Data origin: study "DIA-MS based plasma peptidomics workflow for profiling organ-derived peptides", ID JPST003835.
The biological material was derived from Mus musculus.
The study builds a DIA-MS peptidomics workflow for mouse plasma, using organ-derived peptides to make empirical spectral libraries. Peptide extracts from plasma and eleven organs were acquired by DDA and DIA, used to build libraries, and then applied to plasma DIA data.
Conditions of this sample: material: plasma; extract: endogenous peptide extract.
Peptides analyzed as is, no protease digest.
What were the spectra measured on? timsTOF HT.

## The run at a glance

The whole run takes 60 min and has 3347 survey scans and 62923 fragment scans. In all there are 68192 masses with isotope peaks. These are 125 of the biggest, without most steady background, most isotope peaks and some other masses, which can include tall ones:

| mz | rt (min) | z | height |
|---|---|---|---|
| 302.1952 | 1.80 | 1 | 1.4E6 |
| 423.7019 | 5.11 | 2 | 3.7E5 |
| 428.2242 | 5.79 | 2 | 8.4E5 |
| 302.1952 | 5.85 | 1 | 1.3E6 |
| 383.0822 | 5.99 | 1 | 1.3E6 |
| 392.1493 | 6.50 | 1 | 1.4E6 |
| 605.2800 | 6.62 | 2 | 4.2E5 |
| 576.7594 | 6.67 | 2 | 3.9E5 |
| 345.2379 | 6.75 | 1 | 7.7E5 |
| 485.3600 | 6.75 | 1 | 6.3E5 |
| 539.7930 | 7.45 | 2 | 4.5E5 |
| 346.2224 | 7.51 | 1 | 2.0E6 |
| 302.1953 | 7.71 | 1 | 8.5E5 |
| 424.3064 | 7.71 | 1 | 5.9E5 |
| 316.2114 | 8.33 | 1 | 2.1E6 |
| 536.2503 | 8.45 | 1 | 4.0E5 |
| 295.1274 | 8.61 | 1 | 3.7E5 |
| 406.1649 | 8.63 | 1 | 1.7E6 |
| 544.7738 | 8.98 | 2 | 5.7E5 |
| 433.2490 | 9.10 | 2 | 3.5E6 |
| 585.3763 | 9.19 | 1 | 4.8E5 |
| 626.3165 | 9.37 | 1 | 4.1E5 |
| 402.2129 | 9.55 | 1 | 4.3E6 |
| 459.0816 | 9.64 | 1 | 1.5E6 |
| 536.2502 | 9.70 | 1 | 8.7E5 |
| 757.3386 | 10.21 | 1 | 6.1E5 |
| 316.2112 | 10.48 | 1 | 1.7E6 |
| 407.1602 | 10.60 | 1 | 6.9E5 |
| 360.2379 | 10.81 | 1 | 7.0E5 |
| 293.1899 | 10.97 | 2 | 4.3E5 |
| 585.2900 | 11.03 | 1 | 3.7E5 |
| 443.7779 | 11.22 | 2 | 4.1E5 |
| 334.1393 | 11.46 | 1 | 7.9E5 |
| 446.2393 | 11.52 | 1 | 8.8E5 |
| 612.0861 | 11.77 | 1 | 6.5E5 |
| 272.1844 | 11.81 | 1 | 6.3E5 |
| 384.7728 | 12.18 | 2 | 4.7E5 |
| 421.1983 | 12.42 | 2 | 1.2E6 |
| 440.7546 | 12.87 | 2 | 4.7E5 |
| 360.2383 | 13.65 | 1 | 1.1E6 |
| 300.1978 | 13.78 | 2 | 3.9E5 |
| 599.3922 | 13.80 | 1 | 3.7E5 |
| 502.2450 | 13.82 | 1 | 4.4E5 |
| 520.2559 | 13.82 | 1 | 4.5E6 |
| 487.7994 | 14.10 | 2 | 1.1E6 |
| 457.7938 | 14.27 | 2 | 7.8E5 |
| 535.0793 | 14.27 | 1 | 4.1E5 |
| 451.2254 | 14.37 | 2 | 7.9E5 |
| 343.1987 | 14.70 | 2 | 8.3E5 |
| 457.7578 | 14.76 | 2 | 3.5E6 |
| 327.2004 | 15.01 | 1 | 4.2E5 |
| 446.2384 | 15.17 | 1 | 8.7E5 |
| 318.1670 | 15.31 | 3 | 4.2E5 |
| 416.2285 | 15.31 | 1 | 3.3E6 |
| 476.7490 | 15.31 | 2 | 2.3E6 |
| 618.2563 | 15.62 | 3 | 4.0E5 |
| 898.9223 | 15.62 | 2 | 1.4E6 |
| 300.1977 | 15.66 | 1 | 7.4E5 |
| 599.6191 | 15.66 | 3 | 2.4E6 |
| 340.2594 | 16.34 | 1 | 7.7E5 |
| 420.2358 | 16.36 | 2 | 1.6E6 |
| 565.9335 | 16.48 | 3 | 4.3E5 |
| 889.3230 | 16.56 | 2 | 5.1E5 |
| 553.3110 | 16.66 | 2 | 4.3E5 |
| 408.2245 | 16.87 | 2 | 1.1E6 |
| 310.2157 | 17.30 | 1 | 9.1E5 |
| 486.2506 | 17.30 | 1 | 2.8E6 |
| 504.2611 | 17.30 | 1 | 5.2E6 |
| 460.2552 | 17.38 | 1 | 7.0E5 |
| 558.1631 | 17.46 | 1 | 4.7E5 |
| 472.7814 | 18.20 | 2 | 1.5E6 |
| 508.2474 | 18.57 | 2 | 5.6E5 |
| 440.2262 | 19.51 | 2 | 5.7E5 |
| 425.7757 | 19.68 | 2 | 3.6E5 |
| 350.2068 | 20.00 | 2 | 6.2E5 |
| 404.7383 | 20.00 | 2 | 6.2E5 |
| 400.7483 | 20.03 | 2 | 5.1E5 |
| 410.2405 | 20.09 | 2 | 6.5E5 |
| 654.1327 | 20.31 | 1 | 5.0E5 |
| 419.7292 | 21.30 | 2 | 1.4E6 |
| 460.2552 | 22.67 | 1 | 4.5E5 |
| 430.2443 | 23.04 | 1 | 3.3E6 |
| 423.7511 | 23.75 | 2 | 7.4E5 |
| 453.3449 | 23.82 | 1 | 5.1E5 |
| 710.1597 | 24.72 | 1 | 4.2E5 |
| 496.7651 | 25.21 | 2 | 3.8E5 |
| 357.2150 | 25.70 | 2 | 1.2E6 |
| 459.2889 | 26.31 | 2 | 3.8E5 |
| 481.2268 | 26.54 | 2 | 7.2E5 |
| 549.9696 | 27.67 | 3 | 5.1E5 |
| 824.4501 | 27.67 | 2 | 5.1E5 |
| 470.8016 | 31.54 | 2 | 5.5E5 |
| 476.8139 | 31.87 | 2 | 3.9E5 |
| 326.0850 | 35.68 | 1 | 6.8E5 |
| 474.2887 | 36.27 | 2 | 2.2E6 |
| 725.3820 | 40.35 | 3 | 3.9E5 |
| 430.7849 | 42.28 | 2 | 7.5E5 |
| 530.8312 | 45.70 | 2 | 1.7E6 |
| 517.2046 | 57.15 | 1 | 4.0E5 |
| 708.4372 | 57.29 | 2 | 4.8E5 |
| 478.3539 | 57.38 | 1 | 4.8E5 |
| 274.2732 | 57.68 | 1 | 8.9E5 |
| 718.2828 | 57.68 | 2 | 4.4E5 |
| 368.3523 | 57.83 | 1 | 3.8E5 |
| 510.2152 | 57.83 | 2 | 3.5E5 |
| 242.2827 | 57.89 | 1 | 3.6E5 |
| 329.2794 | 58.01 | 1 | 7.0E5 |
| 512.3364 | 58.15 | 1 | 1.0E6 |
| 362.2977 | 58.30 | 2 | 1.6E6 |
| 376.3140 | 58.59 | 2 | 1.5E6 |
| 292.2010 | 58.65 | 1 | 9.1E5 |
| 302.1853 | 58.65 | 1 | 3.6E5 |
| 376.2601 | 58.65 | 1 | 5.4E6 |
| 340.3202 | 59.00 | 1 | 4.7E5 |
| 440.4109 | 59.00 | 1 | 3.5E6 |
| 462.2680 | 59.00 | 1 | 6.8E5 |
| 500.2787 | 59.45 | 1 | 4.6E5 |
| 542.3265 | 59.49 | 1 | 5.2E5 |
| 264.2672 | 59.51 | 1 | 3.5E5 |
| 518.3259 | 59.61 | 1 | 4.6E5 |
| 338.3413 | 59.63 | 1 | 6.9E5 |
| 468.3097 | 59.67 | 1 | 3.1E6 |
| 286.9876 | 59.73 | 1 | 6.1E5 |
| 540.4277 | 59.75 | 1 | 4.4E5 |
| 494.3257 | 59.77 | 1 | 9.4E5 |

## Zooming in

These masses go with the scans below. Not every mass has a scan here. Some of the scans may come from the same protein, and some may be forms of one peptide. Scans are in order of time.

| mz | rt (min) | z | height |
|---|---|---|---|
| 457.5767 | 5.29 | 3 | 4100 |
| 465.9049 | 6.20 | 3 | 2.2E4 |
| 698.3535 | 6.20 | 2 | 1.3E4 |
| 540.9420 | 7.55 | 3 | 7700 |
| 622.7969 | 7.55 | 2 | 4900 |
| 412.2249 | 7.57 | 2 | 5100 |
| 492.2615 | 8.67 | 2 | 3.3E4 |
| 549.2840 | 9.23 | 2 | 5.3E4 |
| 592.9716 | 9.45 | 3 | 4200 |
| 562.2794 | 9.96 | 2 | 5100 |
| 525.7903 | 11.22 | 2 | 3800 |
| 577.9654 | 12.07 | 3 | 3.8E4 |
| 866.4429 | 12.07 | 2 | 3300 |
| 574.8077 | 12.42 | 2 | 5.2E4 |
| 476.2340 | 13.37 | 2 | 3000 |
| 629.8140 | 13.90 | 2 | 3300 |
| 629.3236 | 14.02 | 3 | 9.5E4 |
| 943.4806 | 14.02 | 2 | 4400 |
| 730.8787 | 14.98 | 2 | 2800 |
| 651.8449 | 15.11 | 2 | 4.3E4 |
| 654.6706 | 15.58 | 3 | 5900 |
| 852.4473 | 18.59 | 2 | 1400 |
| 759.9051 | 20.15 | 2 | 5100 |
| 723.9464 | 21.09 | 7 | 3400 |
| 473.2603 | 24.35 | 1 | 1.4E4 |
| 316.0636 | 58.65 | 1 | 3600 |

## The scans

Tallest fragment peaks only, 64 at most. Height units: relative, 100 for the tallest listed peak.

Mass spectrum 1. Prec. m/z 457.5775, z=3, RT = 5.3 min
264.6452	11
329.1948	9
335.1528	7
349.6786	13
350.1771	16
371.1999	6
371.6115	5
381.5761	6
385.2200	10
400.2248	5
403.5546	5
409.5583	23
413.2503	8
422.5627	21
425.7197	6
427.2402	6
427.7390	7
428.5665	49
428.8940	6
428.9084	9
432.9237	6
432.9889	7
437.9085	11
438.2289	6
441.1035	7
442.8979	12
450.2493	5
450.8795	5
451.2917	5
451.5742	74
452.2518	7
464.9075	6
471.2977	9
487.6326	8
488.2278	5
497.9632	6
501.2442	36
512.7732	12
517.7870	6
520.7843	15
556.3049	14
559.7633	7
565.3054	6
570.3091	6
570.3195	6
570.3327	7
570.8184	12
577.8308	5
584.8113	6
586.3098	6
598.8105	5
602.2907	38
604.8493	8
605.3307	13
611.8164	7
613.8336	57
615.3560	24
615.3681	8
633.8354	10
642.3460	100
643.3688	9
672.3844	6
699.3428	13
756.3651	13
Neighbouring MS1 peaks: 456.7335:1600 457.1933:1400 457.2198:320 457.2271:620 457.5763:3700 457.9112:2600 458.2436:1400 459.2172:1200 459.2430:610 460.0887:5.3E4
Peak assignments:
- y13++, 642.3460
- prec-H2O+++, 451.5742
- y12++, 613.8336
- y13+++, 428.5665
- y6, 602.2907
- y5, 501.2442
- b6, 615.3560
- y12+++, 409.5583
- y7++, 350.1771
- y10++, 520.7843
- y8, 756.3651
- y7, 699.3428
- y13-NH3++, 633.8354
- b8++, 385.2200
- y3, 329.1948
- b7, 672.3844
- y11++, 570.3195
Ranked matches:
1. SGSVRKGPTGDRGP: 0.99
Protein: Collagen alpha-2(I) chain (Col1a2, Q01149)

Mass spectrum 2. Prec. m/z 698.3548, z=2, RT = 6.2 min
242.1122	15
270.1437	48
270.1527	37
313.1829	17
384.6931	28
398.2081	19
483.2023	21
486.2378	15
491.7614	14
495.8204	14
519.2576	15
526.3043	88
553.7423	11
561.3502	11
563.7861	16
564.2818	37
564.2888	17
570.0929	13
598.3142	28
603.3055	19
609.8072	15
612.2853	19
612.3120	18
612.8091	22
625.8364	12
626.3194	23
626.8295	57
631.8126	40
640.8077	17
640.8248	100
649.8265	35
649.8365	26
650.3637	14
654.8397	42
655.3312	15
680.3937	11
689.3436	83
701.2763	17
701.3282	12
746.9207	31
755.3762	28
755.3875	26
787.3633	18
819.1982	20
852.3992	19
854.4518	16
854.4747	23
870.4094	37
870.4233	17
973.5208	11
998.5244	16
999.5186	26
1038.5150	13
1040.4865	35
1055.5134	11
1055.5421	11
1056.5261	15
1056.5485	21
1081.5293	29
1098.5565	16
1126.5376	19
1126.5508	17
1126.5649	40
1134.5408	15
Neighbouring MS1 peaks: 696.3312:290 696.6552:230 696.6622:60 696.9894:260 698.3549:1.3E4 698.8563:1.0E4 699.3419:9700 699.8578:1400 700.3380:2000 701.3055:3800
Peak assignments:
- b14++, 640.8248
- b6, 526.3043
- prec-H2O++, 689.3436
- y3, 270.1437
- y14++, 654.8397
- b14-H2O++, 631.8126
- b12, 1126.5649
- y9, 870.4094
- y8, 755.3762
- y13++, 626.3194
- b13++ 13C, 612.8091
- b13-H2O++, 603.3055
- b5, 398.2081
- y9-H2O, 852.3992
- b13++, 612.3120
- b12++ 13C, 564.2888
- b12++, 563.7861
- b9, 854.4518
- b3, 242.1122
- y11-H2O++, 519.2576
- y11-NH3, 1038.5150
- y11, 1055.5134
Ranked matches:
1. SGPVGKDGRSGQPGP: 0.99
Protein: Collagen alpha-2(I) chain (Col1a2, Q01149)

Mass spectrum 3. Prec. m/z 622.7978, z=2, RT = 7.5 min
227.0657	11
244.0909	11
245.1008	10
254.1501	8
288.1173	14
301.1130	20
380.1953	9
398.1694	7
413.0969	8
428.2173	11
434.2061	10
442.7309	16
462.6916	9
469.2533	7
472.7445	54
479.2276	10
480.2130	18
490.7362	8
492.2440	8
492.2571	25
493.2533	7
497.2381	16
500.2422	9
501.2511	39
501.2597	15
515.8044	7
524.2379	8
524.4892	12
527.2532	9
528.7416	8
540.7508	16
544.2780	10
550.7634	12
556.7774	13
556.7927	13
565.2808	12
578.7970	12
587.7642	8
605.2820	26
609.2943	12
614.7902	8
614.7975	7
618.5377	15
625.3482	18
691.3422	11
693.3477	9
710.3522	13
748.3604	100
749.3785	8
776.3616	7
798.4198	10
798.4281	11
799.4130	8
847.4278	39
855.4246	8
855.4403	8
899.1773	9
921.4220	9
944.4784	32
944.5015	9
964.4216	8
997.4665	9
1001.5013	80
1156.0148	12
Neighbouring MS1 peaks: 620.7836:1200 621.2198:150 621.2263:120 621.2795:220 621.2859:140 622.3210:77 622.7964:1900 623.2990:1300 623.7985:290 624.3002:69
Peak assignments:
- y8, 748.3604
- y11, 1001.5013
- y10++, 472.7445
- y11++, 501.2511
- y9, 847.4278
- y10, 944.4784
- b3, 301.1130
- b5-NH3, 480.2130
- b5, 497.2381
- b11-H2O++, 540.7508
- internal TGE, 288.1173
- b7, 710.3522
- y12-NH3++, 556.7774
- y12++, 565.2808
- b2, 244.0909
- y7, 691.3422
- b2-NH3, 227.0657
- b5-H2O, 479.2276
- b10, 997.4665
- internal GPV, 254.1501
- y11-H2O++, 492.2440
- b4, 398.1694
Ranked matches:
1. DQGPVGRTGETGA: 0.99
Protein: Collagen alpha-2(I) chain (Col1a2, Q01149)

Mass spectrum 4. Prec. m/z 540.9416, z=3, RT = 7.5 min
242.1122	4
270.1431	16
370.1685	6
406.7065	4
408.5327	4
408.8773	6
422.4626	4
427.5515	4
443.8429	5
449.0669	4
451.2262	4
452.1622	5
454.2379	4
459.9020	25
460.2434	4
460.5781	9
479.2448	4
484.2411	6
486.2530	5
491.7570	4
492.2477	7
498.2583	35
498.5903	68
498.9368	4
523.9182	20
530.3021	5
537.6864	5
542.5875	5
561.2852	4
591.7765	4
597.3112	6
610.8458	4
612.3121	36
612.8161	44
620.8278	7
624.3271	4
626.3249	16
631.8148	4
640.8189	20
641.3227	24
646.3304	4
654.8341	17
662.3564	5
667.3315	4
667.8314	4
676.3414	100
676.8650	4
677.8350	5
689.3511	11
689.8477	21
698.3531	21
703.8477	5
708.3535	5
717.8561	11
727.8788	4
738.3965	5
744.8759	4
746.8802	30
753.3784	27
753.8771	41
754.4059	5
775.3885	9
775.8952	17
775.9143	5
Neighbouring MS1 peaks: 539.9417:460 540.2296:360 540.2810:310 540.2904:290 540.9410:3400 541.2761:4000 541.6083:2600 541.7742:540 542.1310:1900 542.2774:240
Compared with scan 2, the neutral mass is about 225.11 Da heavier. Recurring here: that scan's y3, y13++ and y14++. Moved by the same mass, divided by the ion's charge: that scan's b12++ to 676.3414 (b15++ here), b14++ to 753.3784 (b17++ here).
Peak assignments:
- b15++, 676.3414
- b14++ 13C, 612.8161
- b17++ 13C, 753.8771
- b14++, 612.3121
- y16+++, 498.2583
- y16++, 746.8802
- b17++, 753.3784
- y15-NH3++, 689.8477
- y7, 698.3531
- y14++, 654.8341
- y13++, 626.3249
- y3, 270.1431
- y15-H2O++, 689.3511
- y17++, 775.3885
- b5, 370.1685
- y14-NH3++, 646.3304
- internal GPS, 242.1122
- b15-NH3++, 667.8314
- b17-NH3++, 744.8759
- b15-H2O++, 667.3315
Ranked matches:
1. AGPSGPVGKDGRSGQPGP: 0.90
Protein: Collagen alpha-2(I) chain (Col1a2, Q01149)

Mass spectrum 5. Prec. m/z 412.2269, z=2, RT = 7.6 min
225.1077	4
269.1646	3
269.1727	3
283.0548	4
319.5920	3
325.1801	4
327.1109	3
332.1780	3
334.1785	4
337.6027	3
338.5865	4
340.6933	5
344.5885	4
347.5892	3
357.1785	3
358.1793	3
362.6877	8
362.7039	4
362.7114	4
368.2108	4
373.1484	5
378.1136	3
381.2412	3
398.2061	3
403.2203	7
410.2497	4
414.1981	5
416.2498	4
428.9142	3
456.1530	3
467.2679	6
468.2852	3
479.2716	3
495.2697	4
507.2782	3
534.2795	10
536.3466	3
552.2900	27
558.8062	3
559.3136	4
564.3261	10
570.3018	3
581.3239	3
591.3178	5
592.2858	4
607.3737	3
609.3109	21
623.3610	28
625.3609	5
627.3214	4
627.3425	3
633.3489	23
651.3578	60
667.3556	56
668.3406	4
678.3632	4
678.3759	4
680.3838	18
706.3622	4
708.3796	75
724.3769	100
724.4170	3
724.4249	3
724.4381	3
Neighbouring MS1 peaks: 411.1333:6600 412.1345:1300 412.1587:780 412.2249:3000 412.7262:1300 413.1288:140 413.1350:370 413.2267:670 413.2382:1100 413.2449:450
Peak assignments:
- y8, 724.3769
- b8, 708.3796
- b7, 651.3578
- y7, 667.3556
- a7, 623.3610
- y6-H2O, 552.2900
- b7-H2O, 633.3489
- a8, 680.3838
- b6, 564.3261
- y8++, 362.6877
- prec-H2O++, 403.2203
- b5, 467.2679
- y5, 414.1981
- y8-H2O, 706.3622
- internal PRGPS, 495.2697
- y7++, 334.1785
- b4, 410.2497
- y7-H2O++, 325.1801
- y6, 570.3018
- y4, 357.1785
Ranked matches:
1. VGPRGPSGP: 0.99
Protein: Collagen alpha-2(I) chain (Col1a2, Q01149)

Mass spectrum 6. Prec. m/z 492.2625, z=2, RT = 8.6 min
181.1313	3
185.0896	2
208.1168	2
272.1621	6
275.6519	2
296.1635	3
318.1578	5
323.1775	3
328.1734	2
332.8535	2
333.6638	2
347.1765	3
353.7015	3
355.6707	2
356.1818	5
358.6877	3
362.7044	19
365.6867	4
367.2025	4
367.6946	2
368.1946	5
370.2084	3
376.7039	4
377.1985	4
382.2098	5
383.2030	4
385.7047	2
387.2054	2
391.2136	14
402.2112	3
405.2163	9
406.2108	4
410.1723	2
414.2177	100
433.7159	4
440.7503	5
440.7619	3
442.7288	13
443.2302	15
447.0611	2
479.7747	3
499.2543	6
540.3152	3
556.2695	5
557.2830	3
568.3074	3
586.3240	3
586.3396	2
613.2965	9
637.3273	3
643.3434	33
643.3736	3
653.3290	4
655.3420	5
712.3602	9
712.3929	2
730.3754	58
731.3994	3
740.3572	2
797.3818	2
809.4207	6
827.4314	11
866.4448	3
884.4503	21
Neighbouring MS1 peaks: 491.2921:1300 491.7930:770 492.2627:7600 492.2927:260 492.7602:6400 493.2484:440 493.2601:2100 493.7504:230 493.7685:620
Peak assignments:
- y9++, 414.2177
- y8, 730.3754
- y7, 643.3434
- y10, 884.4503
- y10++, 442.7288
- y9, 827.4314
- b8, 712.3602
- b9++, 405.2163
- internal PSGKE, 499.2543
- y3, 272.1621
- b9, 809.4207
- b7, 655.3420
- y8++, 365.6867
- y10-H2O++, 433.7159
- y6-H2O, 568.3074
- y6, 586.3240
- y10-H2O, 866.4448
- b4-H2O, 323.1775
- b7-H2O, 637.3273
- internal PSGK, 370.2084
- b7++, 328.1734
Ranked matches:
1. VGPSGKEGPVG: 0.99
Protein: Collagen alpha-2(I) chain (Col1a2, Q01149)

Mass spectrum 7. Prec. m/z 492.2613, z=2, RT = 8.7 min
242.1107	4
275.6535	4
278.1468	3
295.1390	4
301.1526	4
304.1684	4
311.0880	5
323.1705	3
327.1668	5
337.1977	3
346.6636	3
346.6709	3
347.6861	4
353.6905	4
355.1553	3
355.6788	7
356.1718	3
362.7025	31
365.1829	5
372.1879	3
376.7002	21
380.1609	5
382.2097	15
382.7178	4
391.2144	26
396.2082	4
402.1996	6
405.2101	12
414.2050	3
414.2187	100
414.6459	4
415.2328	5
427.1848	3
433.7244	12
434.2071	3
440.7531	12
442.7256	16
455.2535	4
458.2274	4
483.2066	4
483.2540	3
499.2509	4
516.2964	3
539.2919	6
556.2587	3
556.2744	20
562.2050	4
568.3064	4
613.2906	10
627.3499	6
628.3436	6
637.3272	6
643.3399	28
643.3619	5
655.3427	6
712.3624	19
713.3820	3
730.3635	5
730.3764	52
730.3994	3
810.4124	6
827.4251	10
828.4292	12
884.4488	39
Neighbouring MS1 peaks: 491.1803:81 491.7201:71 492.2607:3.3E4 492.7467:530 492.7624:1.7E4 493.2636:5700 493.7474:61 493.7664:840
The same precursor as scan 6 and at about the same time. Shared peaks include scan 6's b8, b9++, y7, y8, y9, y9++, y10 and y10++.
Peak assignments:
- y9++, 414.2187
- y8, 730.3764
- y10, 884.4488
- y7, 643.3399
- internal PSGKEG, 556.2744
- b8, 712.3624
- y10++, 442.7256
- y10-H2O++, 433.7244
- b9++, 405.2101
- y9, 827.4251
- y9-NH3, 810.4124
- b7, 655.3427
- b7-H2O, 637.3272
- internal SGKE, 402.1996
- a7, 627.3499
- y5, 458.2274
- internal PSGKE, 499.2509
- b9-H2O++, 396.2082
- y6-H2O, 568.3064
- b8-H2O++, 347.6861
- b4-H2O, 323.1705
- y10-NH3++, 434.2071
- prec-H2O++, 483.2540
- internal GKEG, 372.1879
Ranked matches:
1. VGPSGKEGPVG: 0.99
Protein: Collagen alpha-2(I) chain (Col1a2, Q01149)

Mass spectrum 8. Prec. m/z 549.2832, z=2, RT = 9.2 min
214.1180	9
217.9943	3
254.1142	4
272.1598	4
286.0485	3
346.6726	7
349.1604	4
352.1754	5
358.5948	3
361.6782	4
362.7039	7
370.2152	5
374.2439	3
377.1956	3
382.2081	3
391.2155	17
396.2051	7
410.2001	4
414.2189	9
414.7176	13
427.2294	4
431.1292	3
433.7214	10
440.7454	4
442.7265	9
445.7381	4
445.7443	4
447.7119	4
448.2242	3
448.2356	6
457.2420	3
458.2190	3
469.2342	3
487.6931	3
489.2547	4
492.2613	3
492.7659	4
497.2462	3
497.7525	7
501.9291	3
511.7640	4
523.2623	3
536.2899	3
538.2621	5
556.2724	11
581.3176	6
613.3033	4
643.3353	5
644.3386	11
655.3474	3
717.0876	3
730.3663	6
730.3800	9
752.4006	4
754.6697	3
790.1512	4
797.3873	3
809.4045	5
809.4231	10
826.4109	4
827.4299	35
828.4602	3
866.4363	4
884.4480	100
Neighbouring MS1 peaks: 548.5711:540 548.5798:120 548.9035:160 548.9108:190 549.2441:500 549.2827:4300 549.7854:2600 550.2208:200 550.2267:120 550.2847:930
Compared with scan 6, this peptide measures about 114.04 Da heavier. Shared peaks include scan 6's y3, y7, y8, y9, y9++, y10 and y10++. Moved by the same mass: scan 6's b8 to 826.4109 (b9 here).
Peak assignments:
- y10, 884.4480
- y9, 827.4299
- internal PSGKEG, 556.2724
- y10-H2O++, 433.7214
- y9-H2O, 809.4231
- b2, 214.1180
- y9++, 414.2189
- y10++, 442.7265
- y8, 730.3663
- y7, 643.3353
- y3, 272.1598
- b9, 826.4109
- b3-NH3, 254.1142
- y11++ 13C, 492.7659
- b11++, 511.7640
- y10-H2O, 866.4363
- y11++, 492.2613
- y5, 458.2190
Ranked matches:
1. NVGPSGKEGPVG: 0.99
Protein: Collagen alpha-2(I) chain (Col1a2, Q01149)

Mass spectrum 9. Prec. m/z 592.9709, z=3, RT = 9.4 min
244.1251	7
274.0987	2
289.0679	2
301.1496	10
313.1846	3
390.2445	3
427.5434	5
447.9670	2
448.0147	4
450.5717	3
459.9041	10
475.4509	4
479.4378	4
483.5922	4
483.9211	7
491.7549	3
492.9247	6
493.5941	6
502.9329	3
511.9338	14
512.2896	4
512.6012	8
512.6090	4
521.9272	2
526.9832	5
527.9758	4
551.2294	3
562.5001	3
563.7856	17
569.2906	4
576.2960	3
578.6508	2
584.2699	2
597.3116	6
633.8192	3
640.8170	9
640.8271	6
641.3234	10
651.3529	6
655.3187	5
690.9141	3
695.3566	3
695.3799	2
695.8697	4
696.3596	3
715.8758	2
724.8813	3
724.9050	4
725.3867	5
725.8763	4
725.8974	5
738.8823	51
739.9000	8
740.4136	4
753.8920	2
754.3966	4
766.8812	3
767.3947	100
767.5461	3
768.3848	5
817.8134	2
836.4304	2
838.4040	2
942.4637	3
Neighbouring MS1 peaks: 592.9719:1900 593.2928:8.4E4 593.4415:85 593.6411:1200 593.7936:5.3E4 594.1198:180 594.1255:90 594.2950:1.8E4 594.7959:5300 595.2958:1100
Relative to scan 2, this peptide measures about 381.20 Da heavier. Shared peaks include that scan's b12++ and b14++. Moved by the same mass: scan 2's y3 to 651.3529 (y8 here).
Peak assignments:
- b17++, 767.3947
- b16++, 738.8823
- b12++, 563.7856
- y4, 301.1496
- b7, 641.3234
- b14++, 640.8170
- y17+++, 512.6012
- y3, 244.1251
- y8, 651.3529
- y17++, 768.3848
- y10, 836.4304
Ranked matches:
1. SGPVGKDGRSGQPGPVGPAG: 0.90
Protein: Collagen alpha-2(I) chain (Col1a2, Q01149)

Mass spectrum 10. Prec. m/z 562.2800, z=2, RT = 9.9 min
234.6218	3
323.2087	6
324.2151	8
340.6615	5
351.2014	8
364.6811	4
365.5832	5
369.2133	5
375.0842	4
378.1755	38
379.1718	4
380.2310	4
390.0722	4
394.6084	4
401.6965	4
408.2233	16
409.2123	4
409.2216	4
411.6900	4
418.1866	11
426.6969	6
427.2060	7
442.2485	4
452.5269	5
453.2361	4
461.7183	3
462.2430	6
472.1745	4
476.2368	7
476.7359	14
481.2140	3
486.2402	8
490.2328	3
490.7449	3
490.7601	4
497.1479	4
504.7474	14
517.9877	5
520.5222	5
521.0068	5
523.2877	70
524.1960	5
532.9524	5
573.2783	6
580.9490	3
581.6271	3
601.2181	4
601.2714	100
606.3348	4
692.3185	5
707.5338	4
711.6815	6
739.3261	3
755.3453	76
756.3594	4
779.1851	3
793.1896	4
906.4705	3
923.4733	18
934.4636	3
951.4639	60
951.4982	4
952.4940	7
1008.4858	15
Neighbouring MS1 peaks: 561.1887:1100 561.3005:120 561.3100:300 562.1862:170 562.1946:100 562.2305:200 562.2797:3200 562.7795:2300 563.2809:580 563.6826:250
Peak assignments:
- b6, 601.2714
- b8, 755.3453
- y6, 523.2877
- b10, 951.4639
- b8++, 378.1755
- a10, 923.4733
- internal PGPVG, 408.2233
- b11, 1008.4858
- b11++, 504.7474
- b9-NH3++, 418.1866
- y4-H2O, 351.2014
- b10++, 476.2368
- a6, 573.2783
- b9++, 426.6969
- y4, 369.2133
- b7-H2O++, 340.6615
- y10, 951.4982
Ranked matches:
1. DGRSGQPGPVGP: 0.99
Protein: Collagen alpha-2(I) chain (Col1a2, Q01149)

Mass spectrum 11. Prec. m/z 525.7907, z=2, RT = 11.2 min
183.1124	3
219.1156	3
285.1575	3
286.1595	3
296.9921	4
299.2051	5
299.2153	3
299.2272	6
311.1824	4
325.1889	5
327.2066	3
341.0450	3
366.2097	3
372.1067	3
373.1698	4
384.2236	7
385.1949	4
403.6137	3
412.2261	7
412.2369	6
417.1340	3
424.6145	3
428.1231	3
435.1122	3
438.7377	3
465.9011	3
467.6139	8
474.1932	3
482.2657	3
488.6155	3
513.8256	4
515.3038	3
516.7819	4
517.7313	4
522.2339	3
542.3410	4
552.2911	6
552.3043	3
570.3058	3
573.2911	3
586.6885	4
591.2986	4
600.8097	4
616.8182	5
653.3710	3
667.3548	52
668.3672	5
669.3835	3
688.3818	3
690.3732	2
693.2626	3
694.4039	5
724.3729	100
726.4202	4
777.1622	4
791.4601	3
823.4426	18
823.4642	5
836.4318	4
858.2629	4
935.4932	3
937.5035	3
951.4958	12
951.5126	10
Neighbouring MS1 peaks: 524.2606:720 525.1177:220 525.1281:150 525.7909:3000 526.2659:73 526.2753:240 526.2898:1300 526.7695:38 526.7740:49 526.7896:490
Compared with scan 5, the neutral mass is about 227.13 Da heavier. Shared peaks include that scan's y6, y7 and y8. Shifted by that mass: scan 5's b5 to 694.4039 (b8 here), b6 to 791.4601 (b9 here), b8 to 935.4932 (b11 here).
Peak assignments:
- y8, 724.3729
- y7, 667.3548
- y9, 823.4426
- y11, 951.4958
- b5, 384.2236
- y9++, 412.2261
- y6-H2O, 552.2911
- b8, 694.4039
- internal AVGP, 325.1889
- prec-H2O++, 516.7819
- internal GPR, 311.1824
- b5-H2O, 366.2097
- y10-H2O++, 438.7377
- b11, 935.4932
- b9, 791.4601
- internal GAVG, 285.1575
- b4, 327.2066
- y6, 570.3058
Ranked matches:
1. VGAVGPRGPSGP: 0.99
Protein: Collagen alpha-2(I) chain (Col1a2, Q01149)

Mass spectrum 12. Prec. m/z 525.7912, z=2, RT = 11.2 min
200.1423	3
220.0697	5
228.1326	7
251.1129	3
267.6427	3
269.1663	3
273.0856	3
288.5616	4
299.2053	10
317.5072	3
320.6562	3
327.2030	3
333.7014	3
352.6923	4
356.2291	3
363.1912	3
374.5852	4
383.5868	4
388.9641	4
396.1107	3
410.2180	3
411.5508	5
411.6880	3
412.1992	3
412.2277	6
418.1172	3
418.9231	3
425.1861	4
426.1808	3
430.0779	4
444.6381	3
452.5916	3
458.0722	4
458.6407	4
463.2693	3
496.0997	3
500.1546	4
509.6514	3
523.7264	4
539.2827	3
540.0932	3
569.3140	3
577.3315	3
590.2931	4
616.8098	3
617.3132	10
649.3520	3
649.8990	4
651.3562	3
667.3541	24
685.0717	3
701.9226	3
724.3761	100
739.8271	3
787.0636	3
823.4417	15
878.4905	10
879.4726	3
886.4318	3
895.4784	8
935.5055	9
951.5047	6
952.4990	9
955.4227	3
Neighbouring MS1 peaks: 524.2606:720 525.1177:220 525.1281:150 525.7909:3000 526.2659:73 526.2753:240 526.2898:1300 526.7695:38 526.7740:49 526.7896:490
The same precursor as scan 11 and at about the same time. The peaks in common include scan 11's b4, b11, y7, y8, y9, y9++ and y11.
Peak assignments:
- y8, 724.3761
- y7, 667.3541
- y9, 823.4417
- b10, 878.4905
- b11, 935.5055
- b3, 228.1326
- y11, 951.5047
- y9++, 412.2277
- a3, 200.1423
- b4, 327.2030
- y7-H2O, 649.3520
- b6-H2O, 463.2693
Ranked matches:
1. VGAVGPRGPSGP: 0.99
Protein: Collagen alpha-2(I) chain (Col1a2, Q01149)

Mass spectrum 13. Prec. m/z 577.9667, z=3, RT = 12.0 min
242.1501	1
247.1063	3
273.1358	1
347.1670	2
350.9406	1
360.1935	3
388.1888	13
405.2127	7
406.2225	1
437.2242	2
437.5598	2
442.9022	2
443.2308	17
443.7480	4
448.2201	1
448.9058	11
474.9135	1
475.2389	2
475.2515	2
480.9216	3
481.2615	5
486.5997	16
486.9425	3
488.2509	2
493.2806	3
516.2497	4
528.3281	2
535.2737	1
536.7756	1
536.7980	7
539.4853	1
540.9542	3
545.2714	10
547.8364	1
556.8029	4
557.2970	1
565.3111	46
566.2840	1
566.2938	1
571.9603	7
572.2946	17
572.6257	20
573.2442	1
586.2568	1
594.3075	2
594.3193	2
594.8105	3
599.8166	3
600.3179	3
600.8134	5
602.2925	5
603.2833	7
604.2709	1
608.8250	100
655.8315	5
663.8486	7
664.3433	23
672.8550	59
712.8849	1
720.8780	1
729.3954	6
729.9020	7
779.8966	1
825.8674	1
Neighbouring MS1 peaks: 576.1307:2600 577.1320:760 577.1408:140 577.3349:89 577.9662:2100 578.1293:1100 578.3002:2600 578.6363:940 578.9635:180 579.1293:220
Peak assignments:
- y12++, 608.8250
- y13++, 672.8550
- y11++, 565.3111
- y13-NH3++, 664.3433
- prec-NH3+++ 13C, 572.6257
- prec-NH3+++, 572.2946
- y14+++, 486.5997
- b3, 388.1888
- y13+++, 448.9058
- y5, 545.2714
- internal YLQ, 405.2127
- b5, 603.2833
- y14++ 13C, 729.9020
- y13-H2O++, 663.8486
- prec-H2O+++, 571.9603
- y10++, 536.7980
- y14++, 729.3954
- y6, 602.2925
- b4, 516.2497
- y8++, 443.7480
- b10-H2O++, 556.8029
- a3, 360.1935
- y12-NH3++, 600.3179
- a2, 247.1063
- y9++, 493.2806
- y15+++, 540.9542
- y12-H2O++, 599.8166
- b11++ 13C, 594.8105
- b11++, 594.3075
- y3, 347.1670
- a4, 488.2509
- y5++, 273.1358
- b5-NH3, 586.2568
- y4, 448.2201
- y14-NH3++, 720.8780
- internal LQ, 242.1501
- b10-NH3++, 557.2970
Ranked matches:
1. (-17.03)-QYLQSGSVRKGPTGDR: 0.99
Protein: Collagen alpha-2(I) chain (Col1a2, Q01149)

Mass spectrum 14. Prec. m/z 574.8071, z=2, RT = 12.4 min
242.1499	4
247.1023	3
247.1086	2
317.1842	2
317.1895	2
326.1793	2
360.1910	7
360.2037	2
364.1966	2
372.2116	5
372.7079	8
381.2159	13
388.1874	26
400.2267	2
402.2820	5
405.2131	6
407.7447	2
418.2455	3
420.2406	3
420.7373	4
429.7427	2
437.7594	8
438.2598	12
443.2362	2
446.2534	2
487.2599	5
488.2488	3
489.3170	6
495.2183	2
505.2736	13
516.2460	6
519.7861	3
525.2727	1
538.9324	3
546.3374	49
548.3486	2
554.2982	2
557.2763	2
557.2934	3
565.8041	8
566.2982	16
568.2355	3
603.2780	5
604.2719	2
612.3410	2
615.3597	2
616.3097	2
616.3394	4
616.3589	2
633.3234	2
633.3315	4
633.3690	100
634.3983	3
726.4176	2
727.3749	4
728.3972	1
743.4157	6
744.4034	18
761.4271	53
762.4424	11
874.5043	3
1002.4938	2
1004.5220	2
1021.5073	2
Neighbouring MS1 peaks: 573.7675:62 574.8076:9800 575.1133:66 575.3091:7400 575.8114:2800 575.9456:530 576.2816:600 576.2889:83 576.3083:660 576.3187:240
Compared with scan 13, the neutral mass is about 583.28 Da lighter. Shared peaks include scan 13's b3, b4 and b5. Moved by the same mass, divided by the ion's charge: that scan's y12++ to 317.1895 (y6++ here), y13++ to 381.2159 (y7++ here), y14++ to 437.7594 (y8++ here).
Peak assignments:
- y6, 633.3690
- y7, 761.4271
- y5, 546.3374
- b3, 388.1874
- y7-NH3, 744.4034
- prec-NH3++, 566.2982
- y7++, 381.2159
- y8++, 437.7594
- y7-NH3++, 372.7079
- prec-H2O++, 565.8041
- a3, 360.1910
- internal YLQ, 405.2131
- y4, 489.3170
- b4, 516.2460
- y7-H2O, 743.4157
- b5, 603.2780
- y7-H2O++, 372.2116
- y3, 402.2820
- internal LQ, 242.1499
- y6-NH3, 616.3394
- a4, 488.2488
- y8, 874.5043
- a2, 247.1086
- y6-H2O, 615.3597
- b9, 1002.4938
- y6++, 317.1895
Ranked matches:
1. (-17.03)-QYLQSGSVRK: 0.99
Protein: Collagen alpha-2(I) chain (Col1a2, Q01149)

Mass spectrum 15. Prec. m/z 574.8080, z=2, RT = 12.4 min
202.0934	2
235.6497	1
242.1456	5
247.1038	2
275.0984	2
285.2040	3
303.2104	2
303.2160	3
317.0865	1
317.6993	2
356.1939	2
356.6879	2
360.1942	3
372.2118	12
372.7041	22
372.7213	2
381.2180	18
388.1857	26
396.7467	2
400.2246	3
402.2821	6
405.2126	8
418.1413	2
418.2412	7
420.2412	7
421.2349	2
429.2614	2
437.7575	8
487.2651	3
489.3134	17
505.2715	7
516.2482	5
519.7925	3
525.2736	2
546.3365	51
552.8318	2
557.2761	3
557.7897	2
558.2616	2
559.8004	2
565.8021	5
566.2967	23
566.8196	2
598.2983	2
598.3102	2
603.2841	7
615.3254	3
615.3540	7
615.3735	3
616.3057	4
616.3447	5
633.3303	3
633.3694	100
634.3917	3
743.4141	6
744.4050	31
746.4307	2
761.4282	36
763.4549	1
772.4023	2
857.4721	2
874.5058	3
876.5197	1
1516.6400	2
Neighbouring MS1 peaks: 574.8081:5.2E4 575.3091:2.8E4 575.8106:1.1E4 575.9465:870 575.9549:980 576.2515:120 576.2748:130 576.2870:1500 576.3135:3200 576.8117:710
The same precursor as scan 14 and at about the same time. Shared peaks include scan 14's y3, y4, y5, y6, y7, y7++, y8 and y8++.
Peak assignments:
- y6, 633.3694
- y5, 546.3365
- y7, 761.4282
- y7-NH3, 744.4050
- b3, 388.1857
- prec-NH3++, 566.2967
- y7-NH3++, 372.7041
- y7++, 381.2180
- y4, 489.3134
- y7-H2O++, 372.2118
- y8++, 437.7575
- internal YLQ, 405.2126
- y6-H2O, 615.3540
- b5, 603.2841
- y7-H2O, 743.4141
- y3, 402.2821
- prec-H2O++, 565.8021
- b4, 516.2482
- y6-NH3, 616.3447
- y2-H2O, 285.2040
- y8, 874.5058
- a3, 360.1942
- y2, 303.2160
- a2, 247.1038
- b2, 275.0984
- y8-NH3, 857.4721
Ranked matches:
1. (-17.03)-QYLQSGSVRK: 0.99
Protein: Collagen alpha-2(I) chain (Col1a2, Q01149)

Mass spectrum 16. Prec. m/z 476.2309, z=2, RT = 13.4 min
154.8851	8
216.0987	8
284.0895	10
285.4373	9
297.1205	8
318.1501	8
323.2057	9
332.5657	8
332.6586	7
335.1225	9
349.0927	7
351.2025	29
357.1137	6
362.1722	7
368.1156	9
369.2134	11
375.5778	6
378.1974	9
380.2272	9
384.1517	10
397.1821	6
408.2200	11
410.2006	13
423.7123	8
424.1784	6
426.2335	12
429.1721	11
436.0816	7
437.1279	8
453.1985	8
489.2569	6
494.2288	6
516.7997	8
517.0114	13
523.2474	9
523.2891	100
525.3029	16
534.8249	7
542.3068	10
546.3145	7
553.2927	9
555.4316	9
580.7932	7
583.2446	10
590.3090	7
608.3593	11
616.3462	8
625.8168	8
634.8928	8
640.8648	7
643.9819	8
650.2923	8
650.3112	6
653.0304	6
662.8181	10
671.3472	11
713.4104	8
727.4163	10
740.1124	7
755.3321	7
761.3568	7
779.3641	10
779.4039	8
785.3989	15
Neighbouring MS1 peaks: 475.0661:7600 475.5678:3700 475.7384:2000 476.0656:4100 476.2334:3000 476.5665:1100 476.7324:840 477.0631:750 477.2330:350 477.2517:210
Peak assignments:
- y6, 523.2891
- y4-H2O, 351.2025
- y5, 426.2335
- internal PGPVG, 408.2200
- b5, 429.1721
- y4, 369.2134
- b7, 583.2446
- b9, 779.3641
- b3-NH3, 284.0895
- y9, 779.4039
- b9-H2O, 761.3568
Ranked matches:
1. GDQGAPGPVGP: 0.99
Protein: Collagen alpha-2(I) chain (Col1a2, Q01149)

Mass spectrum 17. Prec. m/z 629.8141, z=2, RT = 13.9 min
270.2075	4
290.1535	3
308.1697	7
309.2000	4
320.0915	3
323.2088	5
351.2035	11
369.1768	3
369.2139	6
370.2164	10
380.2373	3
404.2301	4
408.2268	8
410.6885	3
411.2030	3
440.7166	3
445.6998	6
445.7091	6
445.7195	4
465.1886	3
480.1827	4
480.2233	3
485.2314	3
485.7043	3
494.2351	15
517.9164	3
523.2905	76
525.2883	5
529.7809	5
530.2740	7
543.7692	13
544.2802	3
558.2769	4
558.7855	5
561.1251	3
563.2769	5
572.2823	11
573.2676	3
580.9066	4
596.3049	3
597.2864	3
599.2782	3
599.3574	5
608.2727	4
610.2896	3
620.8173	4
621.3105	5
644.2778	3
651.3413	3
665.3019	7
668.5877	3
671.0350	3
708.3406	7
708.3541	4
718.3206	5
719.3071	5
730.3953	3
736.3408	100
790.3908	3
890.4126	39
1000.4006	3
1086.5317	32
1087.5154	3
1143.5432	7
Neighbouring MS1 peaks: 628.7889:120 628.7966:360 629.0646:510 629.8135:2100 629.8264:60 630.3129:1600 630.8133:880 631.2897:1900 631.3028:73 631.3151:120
Relative to scan 16, the neutral mass is about 307.17 Da heavier. The peaks in common include that scan's y4 and y6. Moved by the same mass: that scan's b5 to 736.3408 (b8 here), b7 to 890.4126 (b10 here), b9 to 1086.5317 (b12 here).
Peak assignments:
- b8, 736.3408
- y6, 523.2905
- b10, 890.4126
- b12, 1086.5317
- b11++, 494.2351
- b12++, 543.7692
- b13++, 572.2823
- y4-H2O, 351.2035
- internal PGPVG, 408.2268
- b7, 665.3019
- b13, 1143.5432
- a8, 708.3406
- b3, 308.1697
- b10++, 445.7091
- y4, 369.2139
- b8-NH3, 719.3071
- b8-H2O, 718.3206
- b13-H2O++, 563.2769
- prec-NH3++, 621.3105
- b6, 608.2727
- prec-H2O++, 620.8173
- b5, 480.2233
- y8, 651.3413
- b11-H2O++, 485.2314
Ranked matches:
1. GLHGDQGAPGPVGP: 0.99
Protein: Collagen alpha-2(I) chain (Col1a2, Q01149)

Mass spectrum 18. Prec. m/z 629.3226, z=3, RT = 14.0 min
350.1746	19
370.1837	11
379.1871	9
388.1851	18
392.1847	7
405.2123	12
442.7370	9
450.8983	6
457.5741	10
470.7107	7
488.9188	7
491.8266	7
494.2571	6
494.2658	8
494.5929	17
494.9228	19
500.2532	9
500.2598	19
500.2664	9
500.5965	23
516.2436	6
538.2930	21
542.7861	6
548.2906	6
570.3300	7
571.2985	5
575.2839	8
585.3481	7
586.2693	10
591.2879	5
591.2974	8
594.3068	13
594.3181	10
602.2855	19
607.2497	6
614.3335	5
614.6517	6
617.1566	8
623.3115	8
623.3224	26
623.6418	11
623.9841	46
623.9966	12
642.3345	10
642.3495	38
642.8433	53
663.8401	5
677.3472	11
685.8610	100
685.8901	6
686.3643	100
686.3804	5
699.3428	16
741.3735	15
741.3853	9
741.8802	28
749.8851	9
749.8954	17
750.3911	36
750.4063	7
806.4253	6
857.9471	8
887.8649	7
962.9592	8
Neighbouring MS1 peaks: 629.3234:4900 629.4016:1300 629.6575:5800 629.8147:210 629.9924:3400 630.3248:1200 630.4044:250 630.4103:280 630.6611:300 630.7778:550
Relative to scan 13, the neutral mass is about 154.07 Da heavier. Shared peaks include that scan's b3, b4 and b11++. Moved by the same mass, divided by the ion's charge: that scan's y4 to 602.2855 (y6 here), y5 to 699.3428 (y7 here), y5++ to 350.1746 (y7++ here), y11++ to 642.3495 (y13++ here), y12++ to 685.8610 (y14++ here).
Peak assignments:
- y14++ 13C, 686.3643
- y14++, 685.8610
- b12++, 642.8433
- y13++, 642.3495
- prec-H2O+++, 623.3224
- y15+++ 13C, 500.5965
- y7++, 350.1746
- y15+++, 500.2598
- y6, 602.2855
- b3, 388.1851
- y7, 699.3428
- y15-NH3++, 741.3735
- b11++, 594.3068
- internal YLQ, 405.2123
- prec-NH3+++, 623.6418
- y14-NH3++, 677.3472
- y15++, 749.8851
- y9++, 442.7370
- y16++, 806.4253
- b4, 516.2436
Ranked matches:
1. (-17.03)-QYLQSGSVRKGPTGDRGP: 0.90
Protein: Collagen alpha-2(I) chain (Col1a2, Q01149)

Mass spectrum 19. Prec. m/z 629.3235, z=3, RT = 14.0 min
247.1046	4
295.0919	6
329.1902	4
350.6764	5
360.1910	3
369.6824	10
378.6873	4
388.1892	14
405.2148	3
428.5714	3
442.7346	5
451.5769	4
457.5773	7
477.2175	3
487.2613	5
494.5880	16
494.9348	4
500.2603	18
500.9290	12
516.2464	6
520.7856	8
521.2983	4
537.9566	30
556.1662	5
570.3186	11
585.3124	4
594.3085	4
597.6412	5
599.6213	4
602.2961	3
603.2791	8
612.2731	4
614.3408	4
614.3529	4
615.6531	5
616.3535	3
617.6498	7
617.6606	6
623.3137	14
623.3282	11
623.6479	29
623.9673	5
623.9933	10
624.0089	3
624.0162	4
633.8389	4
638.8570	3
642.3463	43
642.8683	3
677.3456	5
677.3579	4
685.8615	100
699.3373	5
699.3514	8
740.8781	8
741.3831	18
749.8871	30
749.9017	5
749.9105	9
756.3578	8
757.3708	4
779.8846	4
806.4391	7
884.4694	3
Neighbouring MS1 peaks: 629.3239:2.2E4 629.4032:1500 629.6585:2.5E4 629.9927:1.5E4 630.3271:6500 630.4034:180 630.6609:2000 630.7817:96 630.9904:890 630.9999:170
The same precursor as scan 18 and at about the same time. Recurring here: scan 18's y6, y7, y9++, y13++, y14++, y15++, y15+++ and y16++.
Peak assignments:
- y14++, 685.8615
- y13++, 642.3463
- y15++, 749.8871
- y16+++, 537.9566
- prec-NH3+++, 623.6479
- y15-NH3++, 741.3831
- y15+++, 500.2603
- b3, 388.1892
- prec-H2O+++, 623.3137
- y11++, 570.3186
- y8-H2O++, 369.6824
- y10++, 520.7856
- y15-H2O++, 740.8781
- b5, 603.2791
- y8, 756.3578
- y16++, 806.4391
- b4, 516.2464
- y14-NH3++, 677.3456
- y9++, 442.7346
- y7, 699.3373
- y8++, 378.6873
- a2, 247.1046
- b11-H2O++, 585.3124
- y3, 329.1902
- b11++, 594.3085
- b12-H2O++, 633.8389
- a3, 360.1910
- internal YLQ, 405.2148
- y6, 602.2961
- y9, 884.4694
Ranked matches:
1. (-17.03)-QYLQSGSVRKGPTGDRGP: 0.99
Protein: Collagen alpha-2(I) chain (Col1a2, Q01149)

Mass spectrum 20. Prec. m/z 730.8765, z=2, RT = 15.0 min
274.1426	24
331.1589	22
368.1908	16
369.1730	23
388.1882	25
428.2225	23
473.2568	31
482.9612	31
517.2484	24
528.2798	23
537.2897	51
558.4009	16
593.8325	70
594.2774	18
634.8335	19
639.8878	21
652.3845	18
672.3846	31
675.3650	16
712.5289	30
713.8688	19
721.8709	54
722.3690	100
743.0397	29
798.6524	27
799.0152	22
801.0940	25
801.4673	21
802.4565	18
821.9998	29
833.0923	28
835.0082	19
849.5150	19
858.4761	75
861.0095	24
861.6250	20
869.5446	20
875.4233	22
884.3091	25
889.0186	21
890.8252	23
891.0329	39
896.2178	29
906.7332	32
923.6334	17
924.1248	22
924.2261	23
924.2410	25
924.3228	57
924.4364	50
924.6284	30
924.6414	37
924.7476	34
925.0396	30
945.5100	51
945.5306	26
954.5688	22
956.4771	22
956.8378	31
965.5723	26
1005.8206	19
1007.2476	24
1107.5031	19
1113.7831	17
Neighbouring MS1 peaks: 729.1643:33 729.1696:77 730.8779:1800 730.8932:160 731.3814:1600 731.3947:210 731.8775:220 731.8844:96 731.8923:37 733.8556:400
Relative to scan 13, this peptide measures about 271.14 Da lighter. Shared peaks include scan 13's b3. Shifted by that mass, divided by the ion's charge: that scan's y6 to 331.1589 (y4 here), y12++ to 473.2568 (y10++ here), y13++ to 537.2897 (y11++ here), y14++ to 593.8325 (y12++ here).
Peak assignments:
- prec-NH3++, 722.3690
- y9, 858.4761
- y12++, 593.8325
- prec-H2O++, 721.8709
- y11++, 537.2897
- y10, 945.5100
- y10++, 473.2568
- b3, 388.1882
- y3, 274.1426
- y11-H2O++, 528.2798
- y4, 331.1589
- y8, 801.4673
- y13++, 675.3650
Ranked matches:
1. (-17.03)-QYLQSGSVRKGPTG: 0.99
Protein: Collagen alpha-2(I) chain (Col1a2, Q01149)

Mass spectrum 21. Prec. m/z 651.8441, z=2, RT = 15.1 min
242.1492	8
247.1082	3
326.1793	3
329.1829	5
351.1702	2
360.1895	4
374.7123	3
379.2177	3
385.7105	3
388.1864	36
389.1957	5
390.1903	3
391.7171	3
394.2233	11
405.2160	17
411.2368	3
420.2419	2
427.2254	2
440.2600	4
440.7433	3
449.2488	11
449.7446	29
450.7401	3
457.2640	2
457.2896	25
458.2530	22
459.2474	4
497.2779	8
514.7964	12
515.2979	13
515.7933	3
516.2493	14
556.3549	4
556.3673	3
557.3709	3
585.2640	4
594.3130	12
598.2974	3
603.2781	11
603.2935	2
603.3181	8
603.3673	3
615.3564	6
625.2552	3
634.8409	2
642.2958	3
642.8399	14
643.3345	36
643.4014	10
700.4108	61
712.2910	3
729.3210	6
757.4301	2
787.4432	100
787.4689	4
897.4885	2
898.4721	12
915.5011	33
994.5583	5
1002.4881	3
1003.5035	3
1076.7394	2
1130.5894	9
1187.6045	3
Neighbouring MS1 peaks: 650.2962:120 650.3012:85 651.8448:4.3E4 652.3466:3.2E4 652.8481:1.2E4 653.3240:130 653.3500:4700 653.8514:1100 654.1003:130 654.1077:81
Against scan 15, the neutral mass is about 154.07 Da heavier. Recurring here: that scan's b3, b4 and b5. Shifted by that mass: scan 15's y2 to 457.2896 (y4 here), y3 to 556.3549 (y5 here), y5 to 700.4108 (y7 here), y6 to 787.4432 (y8 here), y7 to 915.5011 (y9 here).
Peak assignments:
- y8, 787.4432
- y7, 700.4108
- b3, 388.1864
- prec-NH3++, 643.3345
- y9, 915.5011
- y9-NH3++, 449.7446
- y4, 457.2896
- y9++, 458.2530
- internal YLQ, 405.2160
- b4, 516.2493
- prec-H2O++, 642.8399
- y10++ 13C, 515.2979
- y10++, 514.7964
- b11++, 594.3130
- y9-NH3, 898.4721
- b5, 603.2781
- y8++, 394.2233
- y9-H2O++, 449.2488
- b10, 1130.5894
- internal LQ, 242.1492
- b7-H2O, 729.3210
- internal LQS, 329.1829
- a3, 360.1895
- b5-H2O, 585.2640
- y5, 556.3549
- y4-NH3, 440.2600
- b11, 1187.6045
- y8-NH3++, 385.7105
- b6-H2O, 642.2958
- a2, 247.1082
- b9, 1002.4881
- y9-H2O, 897.4885
Ranked matches:
1. (-17.03)-QYLQSGSVRKGP: 0.99
Protein: Collagen alpha-2(I) chain (Col1a2, Q01149)

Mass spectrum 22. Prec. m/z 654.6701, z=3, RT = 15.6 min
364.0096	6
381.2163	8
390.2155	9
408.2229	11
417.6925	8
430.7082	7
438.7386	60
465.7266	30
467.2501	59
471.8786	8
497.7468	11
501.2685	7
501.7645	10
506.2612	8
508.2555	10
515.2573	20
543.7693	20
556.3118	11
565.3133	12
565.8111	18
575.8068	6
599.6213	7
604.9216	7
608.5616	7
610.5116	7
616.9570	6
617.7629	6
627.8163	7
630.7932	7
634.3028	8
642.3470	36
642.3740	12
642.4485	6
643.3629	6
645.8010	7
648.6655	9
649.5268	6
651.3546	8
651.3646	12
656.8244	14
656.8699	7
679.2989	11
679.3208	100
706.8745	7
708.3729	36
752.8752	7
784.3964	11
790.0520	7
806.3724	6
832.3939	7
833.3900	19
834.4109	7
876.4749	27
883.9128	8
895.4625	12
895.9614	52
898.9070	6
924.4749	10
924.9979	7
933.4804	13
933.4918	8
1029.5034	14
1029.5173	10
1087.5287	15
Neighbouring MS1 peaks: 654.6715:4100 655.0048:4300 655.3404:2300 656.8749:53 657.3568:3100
Peak assignments:
- b7, 679.3208
- y10++, 438.7386
- y11++, 467.2501
- y8, 708.3729
- y15++, 642.3470
- b10++, 465.7266
- y10, 876.4749
- b12++, 543.7693
- b11++, 515.2573
- b9, 833.3900
- y13++, 565.3133
- b20++, 895.4625
- internal PGPVG, 408.2229
- b11, 1029.5173
- prec-H2O+++, 648.6655
- y9++, 390.2155
- b11-H2O++, 506.2612
- y7, 651.3546
- y11, 933.4918
- b14++, 627.8163
Ranked matches:
1. LHGDQGAPGPVGPAGPRGPAGP: 0.90
Protein: Collagen alpha-2(I) chain (Col1a2, Q01149)

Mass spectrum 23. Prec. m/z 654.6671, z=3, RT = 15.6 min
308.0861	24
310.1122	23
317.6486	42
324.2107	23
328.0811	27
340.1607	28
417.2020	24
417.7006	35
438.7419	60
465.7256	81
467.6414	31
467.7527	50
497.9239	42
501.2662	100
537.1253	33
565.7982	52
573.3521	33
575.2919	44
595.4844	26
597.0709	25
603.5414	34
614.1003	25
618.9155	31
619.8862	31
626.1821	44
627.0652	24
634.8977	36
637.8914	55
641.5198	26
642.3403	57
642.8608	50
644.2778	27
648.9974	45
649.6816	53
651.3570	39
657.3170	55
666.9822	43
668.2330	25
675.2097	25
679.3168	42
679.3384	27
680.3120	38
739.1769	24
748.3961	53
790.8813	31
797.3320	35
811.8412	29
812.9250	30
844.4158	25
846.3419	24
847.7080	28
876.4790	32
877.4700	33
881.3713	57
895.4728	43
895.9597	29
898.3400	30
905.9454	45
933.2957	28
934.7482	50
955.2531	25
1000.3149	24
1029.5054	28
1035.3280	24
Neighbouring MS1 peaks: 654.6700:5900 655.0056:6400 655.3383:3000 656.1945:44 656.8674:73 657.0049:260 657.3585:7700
Same precursor as scan 22 and at about the same time. Recurring here: scan 22's b7, b10++, b11, b20++, y7, y10, y10++ and y15++.
Peak assignments:
- b10++, 465.7256
- y10++, 438.7419
- y15++, 642.3403
- prec-NH3+++, 648.9974
- b20++, 895.4728
- b7, 679.3168
- y7, 651.3570
- y10, 876.4790
- b11, 1029.5054
- b7++, 340.1607
- b9++, 417.2020
- internal HGD, 310.1122
Ranked matches:
1. LHGDQGAPGPVGPAGPRGPAGP: 0.90
Protein: Collagen alpha-2(I) chain (Col1a2, Q01149)

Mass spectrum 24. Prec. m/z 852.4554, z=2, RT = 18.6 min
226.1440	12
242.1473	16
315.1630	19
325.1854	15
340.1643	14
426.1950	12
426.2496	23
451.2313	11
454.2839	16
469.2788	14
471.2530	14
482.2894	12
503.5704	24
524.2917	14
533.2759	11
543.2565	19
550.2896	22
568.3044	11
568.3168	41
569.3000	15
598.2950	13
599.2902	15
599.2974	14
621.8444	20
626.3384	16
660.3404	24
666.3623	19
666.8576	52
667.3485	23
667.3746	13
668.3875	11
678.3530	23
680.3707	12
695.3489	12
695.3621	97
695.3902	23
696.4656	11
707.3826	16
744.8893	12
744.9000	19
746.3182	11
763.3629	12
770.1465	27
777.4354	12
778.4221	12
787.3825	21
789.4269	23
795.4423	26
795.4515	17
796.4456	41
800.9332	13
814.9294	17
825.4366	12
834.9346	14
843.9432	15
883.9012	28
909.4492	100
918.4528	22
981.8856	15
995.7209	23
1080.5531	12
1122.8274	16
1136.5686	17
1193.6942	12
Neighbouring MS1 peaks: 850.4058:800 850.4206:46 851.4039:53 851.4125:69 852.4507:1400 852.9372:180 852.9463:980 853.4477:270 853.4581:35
Peak assignments:
- y10, 909.4492
- y16++, 695.3621
- y15++, 666.8576
- b10, 795.4423
- b9-H2O, 678.3530
- b7-H2O, 550.2896
- b15-NH3++, 621.8444
- b4, 315.1630
- y17++, 744.9000
- y13, 1136.5686
- b19++, 814.9294
- internal PVGA, 325.1854
- y7, 599.2902
- prec-NH3++, 843.9432
- b10-H2O, 777.4354
- b6-H2O, 451.2313
- b7, 568.3044
Ranked matches:
1. AGSVGPVGAVGPRGPSGPQG: 0.90
Protein: Collagen alpha-2(I) chain (Col1a2, Q01149)

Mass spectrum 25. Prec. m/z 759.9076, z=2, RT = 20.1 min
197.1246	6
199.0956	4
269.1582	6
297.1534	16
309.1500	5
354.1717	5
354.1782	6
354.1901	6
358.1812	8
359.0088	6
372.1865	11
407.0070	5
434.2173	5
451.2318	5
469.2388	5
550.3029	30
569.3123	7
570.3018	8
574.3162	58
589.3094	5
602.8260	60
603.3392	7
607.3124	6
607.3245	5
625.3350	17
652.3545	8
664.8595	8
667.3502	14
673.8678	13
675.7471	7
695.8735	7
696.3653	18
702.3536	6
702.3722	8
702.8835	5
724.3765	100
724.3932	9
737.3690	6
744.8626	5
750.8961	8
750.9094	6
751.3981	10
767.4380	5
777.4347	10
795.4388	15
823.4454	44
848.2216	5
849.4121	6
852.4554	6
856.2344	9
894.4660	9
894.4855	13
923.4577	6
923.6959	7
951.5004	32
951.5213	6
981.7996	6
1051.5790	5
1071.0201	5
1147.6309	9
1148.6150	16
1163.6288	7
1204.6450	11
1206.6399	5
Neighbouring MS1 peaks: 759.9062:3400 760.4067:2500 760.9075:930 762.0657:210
Compared with scan 24, the neutral mass is about 185.10 Da lighter. Shared peaks include scan 24's b10. Shifted by that mass, divided by the ion's charge: scan 24's y15++ to 574.3162 (y13++ here), y16++ to 602.8260 (y14++ here), y17++ to 652.3545 (y15++ here).
Peak assignments:
- y8, 724.3765
- y14++, 602.8260
- y13++, 574.3162
- y9, 823.4454
- y11, 951.5004
- b7-H2O, 550.3029
- b9, 696.3653
- b8, 625.3350
- b4-H2O, 297.1534
- b10, 795.4388
- y7, 667.3502
- y10, 894.4855
- b16++, 673.8678
- y14, 1204.6450
- b5, 372.1865
- prec-NH3++, 751.3981
- b10-H2O, 777.4347
- y13, 1147.6309
- y17++, 724.3932
- prec-H2O++, 750.8961
- y6, 570.3018
- y15++, 652.3545
- b17++, 702.3722
- b16-H2O++, 664.8595
- y16++, 695.8735
- b5-H2O, 354.1782
- b11, 852.4554
- b6-H2O, 451.2318
- b6, 469.2388
- b8-H2O, 607.3245
- a10, 767.4380
Ranked matches:
1. AGSVGPVGAVGPRGPSGP: 0.99
Protein: Collagen alpha-2(I) chain (Col1a2, Q01149)

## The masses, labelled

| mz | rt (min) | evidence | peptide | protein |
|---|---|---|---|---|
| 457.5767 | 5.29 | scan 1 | SGSVRKGPTGDRGP | Col1a2 |
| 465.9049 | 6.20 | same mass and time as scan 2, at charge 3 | SGPVGKDGRSGQPGP | Col1a2 |
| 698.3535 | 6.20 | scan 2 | SGPVGKDGRSGQPGP | Col1a2 |
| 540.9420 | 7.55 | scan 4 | AGPSGPVGKDGRSGQPGP | Col1a2 |
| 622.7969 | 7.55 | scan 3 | DQGPVGRTGETGA | Col1a2 |
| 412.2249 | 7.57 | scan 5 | VGPRGPSGP | Col1a2 |
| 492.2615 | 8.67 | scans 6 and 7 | VGPSGKEGPVG | Col1a2 |
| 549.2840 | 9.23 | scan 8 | NVGPSGKEGPVG | Col1a2 |
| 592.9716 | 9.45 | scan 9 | SGPVGKDGRSGQPGPVGPAG | Col1a2 |
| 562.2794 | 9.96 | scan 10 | DGRSGQPGPVGP | Col1a2 |
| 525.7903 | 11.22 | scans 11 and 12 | VGAVGPRGPSGP | Col1a2 |
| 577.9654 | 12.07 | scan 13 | (-17.03)-QYLQSGSVRKGPTGDR | Col1a2 |
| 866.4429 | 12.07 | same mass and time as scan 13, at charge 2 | (-17.03)-QYLQSGSVRKGPTGDR | Col1a2 |
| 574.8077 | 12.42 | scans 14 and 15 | (-17.03)-QYLQSGSVRK | Col1a2 |
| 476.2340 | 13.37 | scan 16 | GDQGAPGPVGP | Col1a2 |
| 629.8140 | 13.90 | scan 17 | GLHGDQGAPGPVGP | Col1a2 |
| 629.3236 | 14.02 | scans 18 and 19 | (-17.03)-QYLQSGSVRKGPTGDRGP | Col1a2 |
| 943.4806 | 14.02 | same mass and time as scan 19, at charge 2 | (-17.03)-QYLQSGSVRKGPTGDRGP | Col1a2 |
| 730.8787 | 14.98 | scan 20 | (-17.03)-QYLQSGSVRKGPTG | Col1a2 |
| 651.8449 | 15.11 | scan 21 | (-17.03)-QYLQSGSVRKGP | Col1a2 |
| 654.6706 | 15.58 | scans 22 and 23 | LHGDQGAPGPVGPAGPRGPAGP | Col1a2 |
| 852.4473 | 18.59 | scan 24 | AGSVGPVGAVGPRGPSGPQG | Col1a2 |
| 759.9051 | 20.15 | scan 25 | AGSVGPVGAVGPRGPSGP | Col1a2 |
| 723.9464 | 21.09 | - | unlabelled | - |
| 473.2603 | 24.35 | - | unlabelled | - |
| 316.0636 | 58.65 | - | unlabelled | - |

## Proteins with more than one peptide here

- Scans 1, 2, 3, 4, 5, 6, 7, 8, 9, 10, 11, 12, 13, 14, 15, 16, 17, 18, 19, 20, 21, 22, 23, 24 and 25: 20 peptides of Collagen alpha-2(I) chain (Col1a2, Q01149). These scans cover residues 23-40, 464-475, 830-842, 990-1009 and 1042-1084 of its 1372 residues.